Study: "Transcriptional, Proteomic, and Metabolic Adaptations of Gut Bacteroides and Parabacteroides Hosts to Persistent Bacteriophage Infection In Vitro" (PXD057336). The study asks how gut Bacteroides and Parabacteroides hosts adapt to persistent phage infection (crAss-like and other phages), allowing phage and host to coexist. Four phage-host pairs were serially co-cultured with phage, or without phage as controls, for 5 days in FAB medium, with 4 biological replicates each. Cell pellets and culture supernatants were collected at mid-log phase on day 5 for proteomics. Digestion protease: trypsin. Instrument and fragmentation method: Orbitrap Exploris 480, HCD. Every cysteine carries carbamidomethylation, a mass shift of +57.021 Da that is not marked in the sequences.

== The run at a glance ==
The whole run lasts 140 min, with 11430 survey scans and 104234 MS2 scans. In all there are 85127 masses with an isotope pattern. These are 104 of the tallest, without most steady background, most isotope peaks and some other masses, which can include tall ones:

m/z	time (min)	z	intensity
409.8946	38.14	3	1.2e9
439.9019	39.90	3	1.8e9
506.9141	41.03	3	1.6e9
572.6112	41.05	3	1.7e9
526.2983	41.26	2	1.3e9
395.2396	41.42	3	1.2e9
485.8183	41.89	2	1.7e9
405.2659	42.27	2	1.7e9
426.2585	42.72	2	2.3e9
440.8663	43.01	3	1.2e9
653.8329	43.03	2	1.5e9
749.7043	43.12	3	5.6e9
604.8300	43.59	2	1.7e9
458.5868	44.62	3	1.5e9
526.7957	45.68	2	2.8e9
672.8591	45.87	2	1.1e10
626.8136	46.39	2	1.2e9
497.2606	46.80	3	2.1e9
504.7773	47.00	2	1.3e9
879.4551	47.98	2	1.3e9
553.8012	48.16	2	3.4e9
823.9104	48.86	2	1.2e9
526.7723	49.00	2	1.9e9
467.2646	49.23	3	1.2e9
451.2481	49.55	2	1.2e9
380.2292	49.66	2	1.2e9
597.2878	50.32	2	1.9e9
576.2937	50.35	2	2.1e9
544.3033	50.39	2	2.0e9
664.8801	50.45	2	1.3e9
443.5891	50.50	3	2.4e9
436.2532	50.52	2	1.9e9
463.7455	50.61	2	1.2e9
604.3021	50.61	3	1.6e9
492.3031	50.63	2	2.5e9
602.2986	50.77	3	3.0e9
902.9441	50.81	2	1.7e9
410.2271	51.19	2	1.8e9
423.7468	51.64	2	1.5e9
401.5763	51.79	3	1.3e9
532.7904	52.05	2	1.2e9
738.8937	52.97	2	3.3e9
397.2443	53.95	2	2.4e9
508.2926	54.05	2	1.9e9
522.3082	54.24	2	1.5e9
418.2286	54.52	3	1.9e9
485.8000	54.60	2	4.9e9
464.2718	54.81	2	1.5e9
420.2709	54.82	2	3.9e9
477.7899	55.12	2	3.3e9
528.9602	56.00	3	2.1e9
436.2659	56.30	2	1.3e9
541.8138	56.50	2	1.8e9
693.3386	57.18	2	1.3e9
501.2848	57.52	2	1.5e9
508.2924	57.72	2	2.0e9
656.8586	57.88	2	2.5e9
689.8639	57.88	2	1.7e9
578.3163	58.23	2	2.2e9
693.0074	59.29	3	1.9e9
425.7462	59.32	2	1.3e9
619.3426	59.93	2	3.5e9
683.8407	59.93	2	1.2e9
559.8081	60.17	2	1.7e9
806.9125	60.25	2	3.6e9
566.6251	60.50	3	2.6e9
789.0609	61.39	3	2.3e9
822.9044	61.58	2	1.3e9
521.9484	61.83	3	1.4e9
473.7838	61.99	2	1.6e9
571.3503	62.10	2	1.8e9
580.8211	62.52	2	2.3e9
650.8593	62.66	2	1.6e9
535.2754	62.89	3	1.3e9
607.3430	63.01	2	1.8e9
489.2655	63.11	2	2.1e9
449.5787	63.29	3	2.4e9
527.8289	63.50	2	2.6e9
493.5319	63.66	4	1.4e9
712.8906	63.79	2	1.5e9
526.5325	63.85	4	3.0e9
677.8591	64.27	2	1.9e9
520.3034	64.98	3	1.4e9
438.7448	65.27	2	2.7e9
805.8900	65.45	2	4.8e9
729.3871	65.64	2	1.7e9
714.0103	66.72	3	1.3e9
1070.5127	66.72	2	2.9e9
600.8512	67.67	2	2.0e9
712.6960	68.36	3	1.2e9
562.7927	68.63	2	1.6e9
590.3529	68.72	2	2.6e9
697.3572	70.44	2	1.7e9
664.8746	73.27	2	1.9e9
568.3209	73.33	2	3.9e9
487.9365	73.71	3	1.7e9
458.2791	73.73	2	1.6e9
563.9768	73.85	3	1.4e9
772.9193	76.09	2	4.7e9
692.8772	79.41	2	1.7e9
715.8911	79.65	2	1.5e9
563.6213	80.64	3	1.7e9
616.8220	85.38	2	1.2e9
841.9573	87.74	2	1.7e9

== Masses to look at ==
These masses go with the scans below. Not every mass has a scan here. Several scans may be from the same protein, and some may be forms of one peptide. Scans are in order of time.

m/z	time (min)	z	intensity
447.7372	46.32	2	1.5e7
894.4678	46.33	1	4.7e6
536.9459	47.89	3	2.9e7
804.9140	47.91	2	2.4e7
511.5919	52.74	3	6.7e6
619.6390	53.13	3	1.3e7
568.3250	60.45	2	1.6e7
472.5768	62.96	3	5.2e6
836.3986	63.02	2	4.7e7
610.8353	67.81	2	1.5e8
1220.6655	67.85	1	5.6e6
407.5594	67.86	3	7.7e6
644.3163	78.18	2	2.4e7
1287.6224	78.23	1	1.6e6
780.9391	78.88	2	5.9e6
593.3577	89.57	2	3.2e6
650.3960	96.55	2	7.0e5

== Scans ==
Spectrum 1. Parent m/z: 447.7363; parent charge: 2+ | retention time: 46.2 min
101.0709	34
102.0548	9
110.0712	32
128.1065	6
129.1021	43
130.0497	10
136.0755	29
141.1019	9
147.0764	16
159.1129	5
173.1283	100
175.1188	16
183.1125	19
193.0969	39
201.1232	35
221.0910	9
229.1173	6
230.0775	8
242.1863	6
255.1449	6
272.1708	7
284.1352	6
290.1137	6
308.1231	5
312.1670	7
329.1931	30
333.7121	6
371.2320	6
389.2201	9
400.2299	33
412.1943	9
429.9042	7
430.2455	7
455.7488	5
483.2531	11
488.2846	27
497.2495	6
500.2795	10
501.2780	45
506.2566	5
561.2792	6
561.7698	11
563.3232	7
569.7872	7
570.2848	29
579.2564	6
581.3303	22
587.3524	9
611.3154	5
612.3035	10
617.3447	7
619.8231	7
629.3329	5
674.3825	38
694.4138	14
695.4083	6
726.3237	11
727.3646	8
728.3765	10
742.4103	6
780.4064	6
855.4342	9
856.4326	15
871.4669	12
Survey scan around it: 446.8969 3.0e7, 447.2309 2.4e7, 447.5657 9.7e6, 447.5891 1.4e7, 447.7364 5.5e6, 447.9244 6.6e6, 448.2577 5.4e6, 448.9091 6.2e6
Candidate: GYSVVVDR
Conf.: very high
Fragment matches:
175.1188: y1
389.2201: y3
488.2846: y4
587.3524: y5
674.3825: y6
221.0910: b2
308.1231: b3
506.2566: b5
290.1137: b3-H2O
193.0969: a2
136.0755: imm. Y
Another precursor seems to contribute: EVIKEIQTAGPR, charge 3, m/z 447.59; its peaks: b2 229.1173, y2 272.1708, y3 329.1931, y4 400.2299, y5 501.2780, y6 629.3329, y8 871.4669

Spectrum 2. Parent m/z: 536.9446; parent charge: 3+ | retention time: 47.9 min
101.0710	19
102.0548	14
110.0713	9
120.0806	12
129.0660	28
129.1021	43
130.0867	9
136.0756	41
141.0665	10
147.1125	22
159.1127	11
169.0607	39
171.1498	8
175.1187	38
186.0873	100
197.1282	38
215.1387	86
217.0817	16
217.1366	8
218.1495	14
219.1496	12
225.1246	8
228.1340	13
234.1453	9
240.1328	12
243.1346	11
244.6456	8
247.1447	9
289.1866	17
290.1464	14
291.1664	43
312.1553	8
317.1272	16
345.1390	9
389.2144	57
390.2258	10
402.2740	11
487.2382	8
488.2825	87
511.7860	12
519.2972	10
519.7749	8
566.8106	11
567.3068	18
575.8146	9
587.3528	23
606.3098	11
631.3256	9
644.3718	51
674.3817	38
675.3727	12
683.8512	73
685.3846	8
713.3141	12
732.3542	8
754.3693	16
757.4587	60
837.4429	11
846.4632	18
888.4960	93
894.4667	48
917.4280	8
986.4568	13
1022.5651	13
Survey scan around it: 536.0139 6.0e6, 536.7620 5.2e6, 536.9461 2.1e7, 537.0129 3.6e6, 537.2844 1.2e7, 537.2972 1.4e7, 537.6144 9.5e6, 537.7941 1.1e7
Relative to scan 1, this peptide measures about 714.35 Da heavier. Shared peaks include that scan's y1, y3, y4, y5 and y6.
Candidate: EISEQKGYSVVVDR
Conf.: very high
Fragment matches:
175.1187: y1
290.1464: y2
389.2144: y3
488.2825: y4
244.6456: y4++
587.3528: y5
674.3817: y6
837.4429: y7
894.4667: y8
1022.5651: y9
511.7860: y9++
575.8146: y10++
683.8512: y12++
243.1346: b2
566.8106: y10-H2O++
567.3068: y10-NH3++
631.3256: y11-H2O++
225.1246: b2-H2O
312.1553: b3-H2O
754.3693: b7-H2O
917.4280: b8-H2O
102.0548: a1
215.1387: a2
217.0817: int(SE)
345.1390: int(SEQ)
101.0710: imm. Q
136.0756: imm. Y
Another precursor seems to contribute: GQMLNQIAAK, charge 2, m/z 537.29; its peaks: y1 147.1125, b2 186.0873, y2 218.1495, y3 289.1866, b3 317.1272, y4 402.2740, y6 644.3718, y7 757.4587, y8 888.4960

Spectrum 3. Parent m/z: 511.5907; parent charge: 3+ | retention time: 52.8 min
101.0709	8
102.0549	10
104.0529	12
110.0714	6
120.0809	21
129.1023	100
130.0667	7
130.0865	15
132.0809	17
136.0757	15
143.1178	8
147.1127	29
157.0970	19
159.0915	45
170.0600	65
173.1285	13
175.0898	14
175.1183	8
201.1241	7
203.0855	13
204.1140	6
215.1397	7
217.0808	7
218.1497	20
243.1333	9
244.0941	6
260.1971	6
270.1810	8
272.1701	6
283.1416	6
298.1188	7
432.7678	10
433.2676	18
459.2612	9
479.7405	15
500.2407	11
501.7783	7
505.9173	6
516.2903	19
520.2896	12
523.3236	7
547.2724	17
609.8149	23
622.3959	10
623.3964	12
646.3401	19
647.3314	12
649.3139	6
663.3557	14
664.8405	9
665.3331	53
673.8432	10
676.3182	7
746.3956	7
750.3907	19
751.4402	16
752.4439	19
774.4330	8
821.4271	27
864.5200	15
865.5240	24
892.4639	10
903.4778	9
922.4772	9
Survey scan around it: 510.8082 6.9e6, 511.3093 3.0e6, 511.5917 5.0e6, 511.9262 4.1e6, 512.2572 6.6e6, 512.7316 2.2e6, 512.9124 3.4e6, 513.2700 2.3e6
Candidate: WQSEVEKVAEEAK
Conf.: very high
Fragment matches:
147.1127: y1
218.1497: y2
547.2724: y5
646.3401: y6
774.4330: y7
903.4778: y8
501.7783: y9++
609.8149: y11++
673.8432: y12++
129.1023: y1-H2O
130.0865: y1-NH3
201.1241: y2-NH3
664.8405: y12-H2O++
665.3331: y12-NH3++
298.1188: b2-NH3
505.9173: p-NH3+++
101.0709: imm. Q
102.0549: imm. E
159.0915: imm. W
Another precursor seems to contribute: MAASFGGGIGR, charge 2, m/z 512.26; its peaks: y1 175.1183, b2 203.0855, y6 516.2903, y7 663.3557, y8 750.3907, y9 821.4271, y10 892.4639

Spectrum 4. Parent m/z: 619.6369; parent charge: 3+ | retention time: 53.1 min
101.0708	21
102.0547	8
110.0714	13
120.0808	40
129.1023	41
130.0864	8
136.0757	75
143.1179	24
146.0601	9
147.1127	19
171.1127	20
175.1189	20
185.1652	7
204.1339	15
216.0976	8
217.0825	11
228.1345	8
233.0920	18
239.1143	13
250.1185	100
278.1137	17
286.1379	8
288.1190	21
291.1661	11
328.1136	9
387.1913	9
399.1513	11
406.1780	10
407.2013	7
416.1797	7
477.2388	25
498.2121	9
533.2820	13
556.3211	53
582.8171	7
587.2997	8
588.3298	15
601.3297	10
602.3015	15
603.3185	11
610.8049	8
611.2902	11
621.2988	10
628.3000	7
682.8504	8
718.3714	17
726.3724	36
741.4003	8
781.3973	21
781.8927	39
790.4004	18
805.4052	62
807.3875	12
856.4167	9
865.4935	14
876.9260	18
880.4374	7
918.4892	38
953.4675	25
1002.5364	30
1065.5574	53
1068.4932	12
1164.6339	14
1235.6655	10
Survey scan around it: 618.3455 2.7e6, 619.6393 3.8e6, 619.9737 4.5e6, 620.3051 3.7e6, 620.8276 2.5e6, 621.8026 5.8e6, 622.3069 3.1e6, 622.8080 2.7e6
Candidate: NYQSEAVFLSEEQKGK
Conf.: very high
Fragment matches:
147.1127: y1
204.1339: y2
718.3714: y6
805.4052: y7
918.4892: y8
1065.5574: y9
533.2820: y9++
1164.6339: y10
582.8171: y10++
1235.6655: y11
682.8504: y12++
726.3724: y13++
790.4004: y14++
278.1137: b2
129.1023: y1-H2O
130.0864: y1-NH3
781.3973: y14-H2O++
781.8927: y14-NH3++
250.1185: a2
143.1179: int(AV-CO)
171.1127: int(AV)
216.0976: int(QS)
217.0825: int(SE)
288.1190: int(SEA)
416.1797: int(QSEA)
101.0708: imm. Q
102.0547: imm. E
120.0808: imm. F
136.0757: imm. Y

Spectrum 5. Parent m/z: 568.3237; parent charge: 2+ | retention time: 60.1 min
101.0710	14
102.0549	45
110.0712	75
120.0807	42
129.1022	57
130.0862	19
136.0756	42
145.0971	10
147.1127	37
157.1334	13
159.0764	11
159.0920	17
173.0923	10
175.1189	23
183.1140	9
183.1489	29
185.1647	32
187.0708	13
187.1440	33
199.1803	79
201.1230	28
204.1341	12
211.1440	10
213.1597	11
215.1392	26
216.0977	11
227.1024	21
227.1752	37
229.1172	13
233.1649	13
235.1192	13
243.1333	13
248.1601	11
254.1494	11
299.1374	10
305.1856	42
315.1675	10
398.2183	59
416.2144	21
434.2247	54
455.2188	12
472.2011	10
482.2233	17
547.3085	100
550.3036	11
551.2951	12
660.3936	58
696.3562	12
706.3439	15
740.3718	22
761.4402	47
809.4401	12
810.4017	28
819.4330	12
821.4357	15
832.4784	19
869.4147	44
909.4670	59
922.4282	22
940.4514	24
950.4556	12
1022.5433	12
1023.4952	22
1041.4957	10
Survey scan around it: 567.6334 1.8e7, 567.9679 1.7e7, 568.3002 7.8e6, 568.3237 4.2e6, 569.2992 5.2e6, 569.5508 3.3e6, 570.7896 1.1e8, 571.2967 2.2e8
Candidate: IIVNTIYDGK
Conf.: very high
Fragment matches:
147.1127: y1
204.1341: y2
482.2233: y4
696.3562: y6
810.4017: y7
909.4670: y8
1022.5433: y9
227.1752: b2
129.1022: y1-H2O
130.0862: y1-NH3
199.1803: a2
315.1675: int(VNT)
136.0756: imm. Y
Another precursor seems to contribute: LFHPSTGEATLIEGTK, charge 3, m/z 567.63; its peaks: y2 248.1601, b3 398.2183, y4 434.2247, y5 547.3085, y6 660.3936, b7 740.3718, y7 761.4402, y8 832.4784, b8 869.4147, b9 940.4514, b10 1041.4957

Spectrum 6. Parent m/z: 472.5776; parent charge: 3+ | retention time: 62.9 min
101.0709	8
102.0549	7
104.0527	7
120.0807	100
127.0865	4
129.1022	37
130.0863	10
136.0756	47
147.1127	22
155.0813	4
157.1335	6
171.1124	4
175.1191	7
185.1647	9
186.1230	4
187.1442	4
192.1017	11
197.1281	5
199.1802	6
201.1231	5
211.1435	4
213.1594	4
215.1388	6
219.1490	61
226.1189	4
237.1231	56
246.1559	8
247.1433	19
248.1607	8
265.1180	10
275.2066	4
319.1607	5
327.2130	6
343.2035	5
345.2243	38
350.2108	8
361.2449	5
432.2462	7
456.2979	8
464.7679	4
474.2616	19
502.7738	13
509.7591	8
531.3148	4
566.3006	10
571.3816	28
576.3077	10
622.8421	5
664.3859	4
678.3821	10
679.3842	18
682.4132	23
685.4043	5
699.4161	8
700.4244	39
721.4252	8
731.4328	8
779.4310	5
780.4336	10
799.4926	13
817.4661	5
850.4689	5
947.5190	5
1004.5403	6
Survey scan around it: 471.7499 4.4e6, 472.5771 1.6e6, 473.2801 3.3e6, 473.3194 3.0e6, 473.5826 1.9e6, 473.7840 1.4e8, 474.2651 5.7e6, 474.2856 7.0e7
Candidate: TYFGPEGELFKK
Conf.: very high
Fragment matches:
147.1127: y1
275.2066: y2
721.4252: y6
850.4689: y7
947.5190: y8
474.2616: y8++
1004.5403: y9
502.7738: y9++
576.3077: y10++
265.1180: b2
129.1022: y1-H2O
130.0863: y1-NH3
237.1231: a2
102.0549: imm. E
120.0807: imm. F
136.0756: imm. Y
Another precursor seems to contribute: YTFVLGDK, charge 2, m/z 471.75; its peaks: y3 319.1607, y4 432.2462, y5 531.3148, y6 678.3821, y7 779.4310

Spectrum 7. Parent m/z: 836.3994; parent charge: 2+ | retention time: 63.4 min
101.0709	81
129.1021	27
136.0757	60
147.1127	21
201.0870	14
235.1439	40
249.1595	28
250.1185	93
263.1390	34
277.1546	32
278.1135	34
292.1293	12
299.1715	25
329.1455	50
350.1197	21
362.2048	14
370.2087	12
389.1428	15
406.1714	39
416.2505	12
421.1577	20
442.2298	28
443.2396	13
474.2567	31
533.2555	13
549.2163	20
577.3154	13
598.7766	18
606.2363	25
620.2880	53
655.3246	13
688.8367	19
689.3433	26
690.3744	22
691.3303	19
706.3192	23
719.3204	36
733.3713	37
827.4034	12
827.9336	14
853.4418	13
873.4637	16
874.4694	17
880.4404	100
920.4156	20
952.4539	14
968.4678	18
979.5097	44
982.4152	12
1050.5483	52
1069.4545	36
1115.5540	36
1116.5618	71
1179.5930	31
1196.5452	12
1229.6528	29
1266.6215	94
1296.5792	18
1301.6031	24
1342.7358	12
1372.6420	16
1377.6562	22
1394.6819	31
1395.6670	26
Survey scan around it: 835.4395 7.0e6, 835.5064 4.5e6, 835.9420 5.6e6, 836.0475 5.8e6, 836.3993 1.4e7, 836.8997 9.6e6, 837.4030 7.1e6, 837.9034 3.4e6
Relative to scan 4, this peptide measures about 185.10 Da lighter. Shared peaks include that scan's b2 and y1. Moved by the same mass: that scan's y6 to 533.2555 (y4 here), y7 to 620.2880 (y5 here), y8 to 733.3713 (y6 here), y9 to 880.4404 (y7 here), y10 to 979.5097 (y8 here).
Candidate: NYQSEAVFLSEEQK
Conf.: very high
Fragment matches:
147.1127: y1
533.2555: y4
620.2880: y5
733.3713: y6
880.4404: y7
979.5097: y8
1050.5483: y9
1179.5930: y10
1266.6215: y11
1394.6819: y12
278.1135: b2
406.1714: b3
129.1021: y1-H2O
1377.6562: y12-NH3
688.8367: y12-H2O++
389.1428: b3-NH3
250.1185: a2
292.1293: int(YQ)
101.0709: imm. Q
136.0757: imm. Y
Another precursor seems to contribute: AEQLINQALTNPETK, charge 2, m/z 835.44; its peaks: b2 201.0870, b3 329.1455, b4 442.2298, y4 474.2567, y6 689.3433, y8 873.4637

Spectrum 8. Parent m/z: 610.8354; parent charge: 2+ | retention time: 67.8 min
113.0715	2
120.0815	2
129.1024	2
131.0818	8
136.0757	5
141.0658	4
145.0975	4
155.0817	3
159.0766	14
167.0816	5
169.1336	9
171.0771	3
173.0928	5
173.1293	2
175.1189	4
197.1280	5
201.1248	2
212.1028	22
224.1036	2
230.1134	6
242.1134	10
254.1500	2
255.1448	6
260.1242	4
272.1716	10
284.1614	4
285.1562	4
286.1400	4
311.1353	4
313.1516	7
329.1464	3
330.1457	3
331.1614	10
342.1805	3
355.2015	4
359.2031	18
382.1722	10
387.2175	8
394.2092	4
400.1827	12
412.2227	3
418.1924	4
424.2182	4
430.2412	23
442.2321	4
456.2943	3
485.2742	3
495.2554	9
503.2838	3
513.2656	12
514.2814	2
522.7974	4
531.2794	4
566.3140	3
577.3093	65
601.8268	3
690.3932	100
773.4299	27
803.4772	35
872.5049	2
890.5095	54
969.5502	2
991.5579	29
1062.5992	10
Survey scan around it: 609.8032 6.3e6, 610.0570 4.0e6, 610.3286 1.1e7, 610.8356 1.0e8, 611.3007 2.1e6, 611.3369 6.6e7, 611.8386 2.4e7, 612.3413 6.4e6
Candidate: ASATSIIFASPR
Conf.: very high
Fragment matches:
175.1189: y1
272.1716: y2
359.2031: y3
430.2412: y4
577.3093: y5
690.3932: y6
803.4772: y7
890.5095: y8
991.5579: y9
1062.5992: y10
159.0766: b2
230.1134: b3
331.1614: b4
418.1924: b5
531.2794: b6
255.1448: y2-NH3
342.1805: y3-NH3
872.5049: y8-H2O
522.7974: y10-H2O++
566.3140: y11-H2O++
141.0658: b2-H2O
212.1028: b3-H2O
313.1516: b4-H2O
400.1827: b5-H2O
513.2656: b6-H2O
131.0818: a2
503.2838: a6
601.8268: p-H2O++
145.0975: int(AT-CO)
155.0817: int(AT-H2O)
173.0928: int(AT)
173.1293: int(SI-CO)
201.1248: int(SI)
242.1134: int(SAT-H2O)
260.1242: int(SAT)
120.0815: imm. F

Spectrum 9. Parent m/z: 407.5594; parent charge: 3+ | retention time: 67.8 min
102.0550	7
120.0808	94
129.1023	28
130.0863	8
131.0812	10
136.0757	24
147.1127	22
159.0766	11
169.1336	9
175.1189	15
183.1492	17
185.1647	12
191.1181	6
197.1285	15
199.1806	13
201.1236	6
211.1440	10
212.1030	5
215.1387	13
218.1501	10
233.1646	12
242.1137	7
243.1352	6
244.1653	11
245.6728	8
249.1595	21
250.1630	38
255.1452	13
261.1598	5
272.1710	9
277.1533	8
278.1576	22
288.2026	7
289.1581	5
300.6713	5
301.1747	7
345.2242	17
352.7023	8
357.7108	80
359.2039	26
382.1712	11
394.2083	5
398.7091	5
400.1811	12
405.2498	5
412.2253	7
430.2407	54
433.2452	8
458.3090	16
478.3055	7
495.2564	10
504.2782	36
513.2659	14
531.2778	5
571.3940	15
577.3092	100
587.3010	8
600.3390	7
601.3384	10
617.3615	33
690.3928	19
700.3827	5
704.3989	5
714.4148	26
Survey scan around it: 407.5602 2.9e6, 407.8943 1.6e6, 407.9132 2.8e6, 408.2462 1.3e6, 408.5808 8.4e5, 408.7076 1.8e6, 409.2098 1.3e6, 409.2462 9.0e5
The same neutral mass as scan 8, at another charge and at about the same time. Shared peaks include that scan's b2, b6, y1, y2, y3, y4, y5 and y6.
Candidate: ASATSIIFASPR
Conf.: very high
Fragment matches:
175.1189: y1
272.1710: y2
359.2039: y3
430.2407: y4
577.3092: y5
289.1581: y5++
690.3928: y6
159.0766: b2
531.2778: b6
255.1452: y2-NH3
212.1030: b3-H2O
400.1811: b5-H2O
513.2659: b6-H2O
131.0812: a2
120.0808: imm. F

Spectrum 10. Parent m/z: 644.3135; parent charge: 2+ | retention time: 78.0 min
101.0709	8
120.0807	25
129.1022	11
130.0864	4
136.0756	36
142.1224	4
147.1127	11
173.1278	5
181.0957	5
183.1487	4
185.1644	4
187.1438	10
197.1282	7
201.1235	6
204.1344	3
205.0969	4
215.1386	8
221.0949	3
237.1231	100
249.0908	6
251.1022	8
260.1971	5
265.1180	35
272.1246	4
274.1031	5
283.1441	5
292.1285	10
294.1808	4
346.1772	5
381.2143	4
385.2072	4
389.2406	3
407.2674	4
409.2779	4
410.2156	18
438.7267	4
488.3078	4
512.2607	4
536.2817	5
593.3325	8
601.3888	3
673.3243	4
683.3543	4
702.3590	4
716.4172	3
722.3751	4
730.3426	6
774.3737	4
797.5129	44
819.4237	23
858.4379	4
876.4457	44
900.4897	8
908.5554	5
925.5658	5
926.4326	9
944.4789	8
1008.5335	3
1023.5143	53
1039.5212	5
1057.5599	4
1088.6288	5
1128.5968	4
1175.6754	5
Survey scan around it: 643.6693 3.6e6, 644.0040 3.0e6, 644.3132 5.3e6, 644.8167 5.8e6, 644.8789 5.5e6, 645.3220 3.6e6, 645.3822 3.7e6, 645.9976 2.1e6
Against scan 6, this peptide measures about 128.10 Da lighter. The peaks in common include scan 6's b2 and y1. Shifted by that mass, divided by the ion's charge: scan 6's y6 to 593.3325 (y5 here), y7 to 722.3751 (y6 here), y8 to 819.4237 (y7 here), y8++ to 410.2156 (y7++ here), y9 to 876.4457 (y8 here).
Candidate: TYFGPEGELFK
Conf.: very high
Fragment matches:
147.1127: y1
294.1808: y2
407.2674: y3
593.3325: y5
722.3751: y6
819.4237: y7
410.2156: y7++
876.4457: y8
438.7267: y8++
1023.5143: y9
512.2607: y9++
265.1180: b2
129.1022: y1-H2O
130.0864: y1-NH3
858.4379: y8-H2O
237.1231: a2
205.0969: int(FG)
120.0807: imm. F
136.0756: imm. Y
Another precursor seems to contribute: LSYQPVIVLEK, charge 2, m/z 644.88; its peaks: b2 201.1235, y3 389.2406, y4 488.3078, y5 601.3888, y7 797.5129, y8 925.5658, y9 1088.6288

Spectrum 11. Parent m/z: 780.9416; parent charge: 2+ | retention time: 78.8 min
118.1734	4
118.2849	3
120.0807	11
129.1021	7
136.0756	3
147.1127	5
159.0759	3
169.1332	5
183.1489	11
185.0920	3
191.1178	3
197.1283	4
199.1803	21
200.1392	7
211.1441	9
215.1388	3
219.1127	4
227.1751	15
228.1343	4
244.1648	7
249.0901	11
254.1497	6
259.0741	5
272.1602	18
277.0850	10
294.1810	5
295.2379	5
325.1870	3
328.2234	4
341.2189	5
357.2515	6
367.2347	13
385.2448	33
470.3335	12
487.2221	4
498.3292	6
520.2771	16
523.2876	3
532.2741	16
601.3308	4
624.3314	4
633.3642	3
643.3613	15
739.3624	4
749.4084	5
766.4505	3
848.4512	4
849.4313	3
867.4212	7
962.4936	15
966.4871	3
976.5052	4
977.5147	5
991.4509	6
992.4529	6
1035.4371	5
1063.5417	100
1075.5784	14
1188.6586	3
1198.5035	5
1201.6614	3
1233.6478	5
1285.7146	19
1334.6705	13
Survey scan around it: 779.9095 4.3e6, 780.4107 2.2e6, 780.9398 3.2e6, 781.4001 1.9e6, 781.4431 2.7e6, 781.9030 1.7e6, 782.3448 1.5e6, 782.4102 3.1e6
Candidate: LITGIPVQDTTAGFK
Conf.: high
Fragment matches:
147.1127: y1
294.1810: y2
523.2876: y5
624.3314: y6
739.3624: y7
867.4212: y8
966.4871: y9
1063.5417: y10
532.2741: y10++
1233.6478: y12
227.1751: b2
328.2234: b3
385.2448: b4
498.3292: b5
129.1021: y1-H2O
367.2347: b4-H2O
199.1803: a2
357.2515: a4
470.3335: a5
159.0759: int(TG)
169.1332: int(PV-CO)
183.1489: int(IP-CO)
197.1283: int(PV)
200.1392: int(VQ-CO)
211.1441: int(IP)
215.1388: int(IT)
228.1343: int(VQ)
254.1497: int(ITG-H2O)
272.1602: int(ITG)
325.1870: int(PVQ)
120.0807: imm. F
Another precursor seems to contribute: M[+15.9949]EPIINSQLPEFK, charge 2, m/z 781.40; its peaks: b2 277.0850, b4 487.2221, y4 520.2771, y5 633.3642, y7 848.4512, y8 962.4936, y9 1075.5784, y10 1188.6586, y11 1285.7146

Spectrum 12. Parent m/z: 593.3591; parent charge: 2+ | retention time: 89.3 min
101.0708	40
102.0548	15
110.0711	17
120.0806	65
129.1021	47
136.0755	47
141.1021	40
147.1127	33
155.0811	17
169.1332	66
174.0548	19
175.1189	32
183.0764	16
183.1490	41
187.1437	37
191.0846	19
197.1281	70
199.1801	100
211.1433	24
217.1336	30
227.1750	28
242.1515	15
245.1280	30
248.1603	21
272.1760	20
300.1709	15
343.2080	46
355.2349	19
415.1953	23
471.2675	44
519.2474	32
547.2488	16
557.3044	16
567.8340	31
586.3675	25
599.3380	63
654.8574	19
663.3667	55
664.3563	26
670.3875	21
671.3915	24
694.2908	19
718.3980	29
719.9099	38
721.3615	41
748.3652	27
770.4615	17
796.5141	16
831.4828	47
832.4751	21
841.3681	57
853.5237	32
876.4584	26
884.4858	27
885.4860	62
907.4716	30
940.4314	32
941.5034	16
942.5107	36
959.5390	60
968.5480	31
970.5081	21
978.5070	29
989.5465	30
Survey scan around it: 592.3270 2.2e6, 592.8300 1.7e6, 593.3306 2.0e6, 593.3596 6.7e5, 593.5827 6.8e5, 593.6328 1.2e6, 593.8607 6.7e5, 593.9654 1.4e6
Candidate: LIQIEDILTK
Conf.: very high
Fragment matches:
147.1127: y1
248.1603: y2
718.3980: y6
831.4828: y7
959.5390: y8
227.1750: b2
355.2349: b3
129.1021: y1-H2O
942.5107: y8-NH3
471.2675: y8-H2O++
199.1801: a2
101.0708: imm. Q
102.0548: imm. E
Another precursor seems to contribute: LWDVLVDPAR, charge 2, m/z 592.33; its peaks: y1 175.1189, b2 300.1709, y3 343.2080, b3 415.1953, y5 557.3044, y6 670.3875, y8 884.4858

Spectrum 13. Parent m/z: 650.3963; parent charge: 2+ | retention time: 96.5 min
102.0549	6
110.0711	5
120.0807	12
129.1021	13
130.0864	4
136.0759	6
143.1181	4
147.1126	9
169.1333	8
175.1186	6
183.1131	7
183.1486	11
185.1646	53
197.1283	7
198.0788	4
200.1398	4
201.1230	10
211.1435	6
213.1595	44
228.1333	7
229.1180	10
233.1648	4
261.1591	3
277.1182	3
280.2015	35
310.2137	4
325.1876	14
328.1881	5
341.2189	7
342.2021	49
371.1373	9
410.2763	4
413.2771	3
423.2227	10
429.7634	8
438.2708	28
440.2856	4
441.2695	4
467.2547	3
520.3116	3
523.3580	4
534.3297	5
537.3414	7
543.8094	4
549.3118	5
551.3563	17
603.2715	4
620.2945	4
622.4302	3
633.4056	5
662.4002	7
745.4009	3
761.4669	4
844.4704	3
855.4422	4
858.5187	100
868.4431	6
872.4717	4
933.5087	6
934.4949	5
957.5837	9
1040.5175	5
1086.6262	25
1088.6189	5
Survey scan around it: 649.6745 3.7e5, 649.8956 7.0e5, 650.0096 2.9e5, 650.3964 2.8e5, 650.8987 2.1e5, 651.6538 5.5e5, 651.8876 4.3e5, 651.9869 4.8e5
Candidate: IVEVPVIFINR at M+1
Conf.: very high
Fragment matches:
175.1186: y1
549.3118: y4
662.4002: y5
761.4669: y6
858.5187: y7
429.7634: y7++
957.5837: y8
1086.6262: y9
213.1595: b2
342.2021: b3
441.2695: b4
520.3116: b5-H2O
185.1646: a2
413.2771: a4
169.1333: int(VP-CO)
197.1283: int(VP)
200.1398: int(IN-CO)
201.1230: int(VE-CO)
228.1333: int(IN)
229.1180: int(VE)
233.1648: int(IF-CO)
261.1591: int(IF)
310.2137: int(PVI)
328.1881: int(VEV)
102.0549: imm. E
120.0807: imm. F

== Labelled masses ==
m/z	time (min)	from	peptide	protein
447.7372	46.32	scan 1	GYSVVVDR	OmpH family outer membrane protein (A0A412YLD7)
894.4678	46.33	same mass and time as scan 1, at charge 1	GYSVVVDR	OmpH family outer membrane protein (A0A412YLD7)
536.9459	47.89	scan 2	EISEQKGYSVVVDR	OmpH family outer membrane protein (A0A412YLD7)
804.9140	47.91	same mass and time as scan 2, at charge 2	EISEQKGYSVVVDR	OmpH family outer membrane protein (A0A412YLD7)
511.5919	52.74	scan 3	WQSEVEKVAEEAK	OmpH family outer membrane protein (A0A412YLD7)
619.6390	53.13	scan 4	NYQSEAVFLSEEQKGK	OmpH family outer membrane protein (A0A412YLD7)
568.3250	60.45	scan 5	IIVNTIYDGK	NigD-like protein (A0A6N2XKL8)
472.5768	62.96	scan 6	TYFGPEGELFKK	OmpH family outer membrane protein (A0A412YLD7)
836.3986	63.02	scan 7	NYQSEAVFLSEEQK	OmpH family outer membrane protein (A0A412YLD7)
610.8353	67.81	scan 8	ASATSIIFASPR	OmpH family outer membrane protein (A0A412YLD7)
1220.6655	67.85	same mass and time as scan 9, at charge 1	ASATSIIFASPR	OmpH family outer membrane protein (A0A412YLD7)
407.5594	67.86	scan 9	ASATSIIFASPR	OmpH family outer membrane protein (A0A412YLD7)
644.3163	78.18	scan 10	TYFGPEGELFK	OmpH family outer membrane protein (A0A412YLD7)
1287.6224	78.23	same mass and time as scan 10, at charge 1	TYFGPEGELFK	OmpH family outer membrane protein (A0A412YLD7)
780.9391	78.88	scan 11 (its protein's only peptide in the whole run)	LITGIPVQDTTAGFK	Undecaprenyl-phosphate mannosyltransferase (A0A6N2ST69) (rests on one peptide)
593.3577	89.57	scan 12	LIQIEDILTK	NigD-like protein (A0A6N2XKL8)
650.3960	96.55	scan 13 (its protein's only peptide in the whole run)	IVEVPVIFINR at M+1	Undecaprenyl-phosphate mannosyltransferase (A0A6N2ST69) (rests on one peptide)

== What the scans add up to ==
- Scans 1, 2, 3, 4, 6, 7, 8, 9 and 10: 8 peptides of OmpH family outer membrane protein (DWW10_00890, A0A412YLD7, Bacteroides intestinalis). These scans cover residues 52-64, 69-84, 102-113 and 131-156 of its 171 residues.
- Scans 5 and 12: 2 peptides of NigD-like protein (BILFYP9_05119, A0A6N2XKL8, Bacteroides intestinalis). These scans cover residues 99-108 and 214-223 of its 232 residues.
- Scans 11 and 13: 2 peptides of Undecaprenyl-phosphate mannosyltransferase (BILFYP9_01261, A0A6N2ST69, Bacteroides intestinalis). These scans cover residues 153-167 and 204-214 of its 252 residues.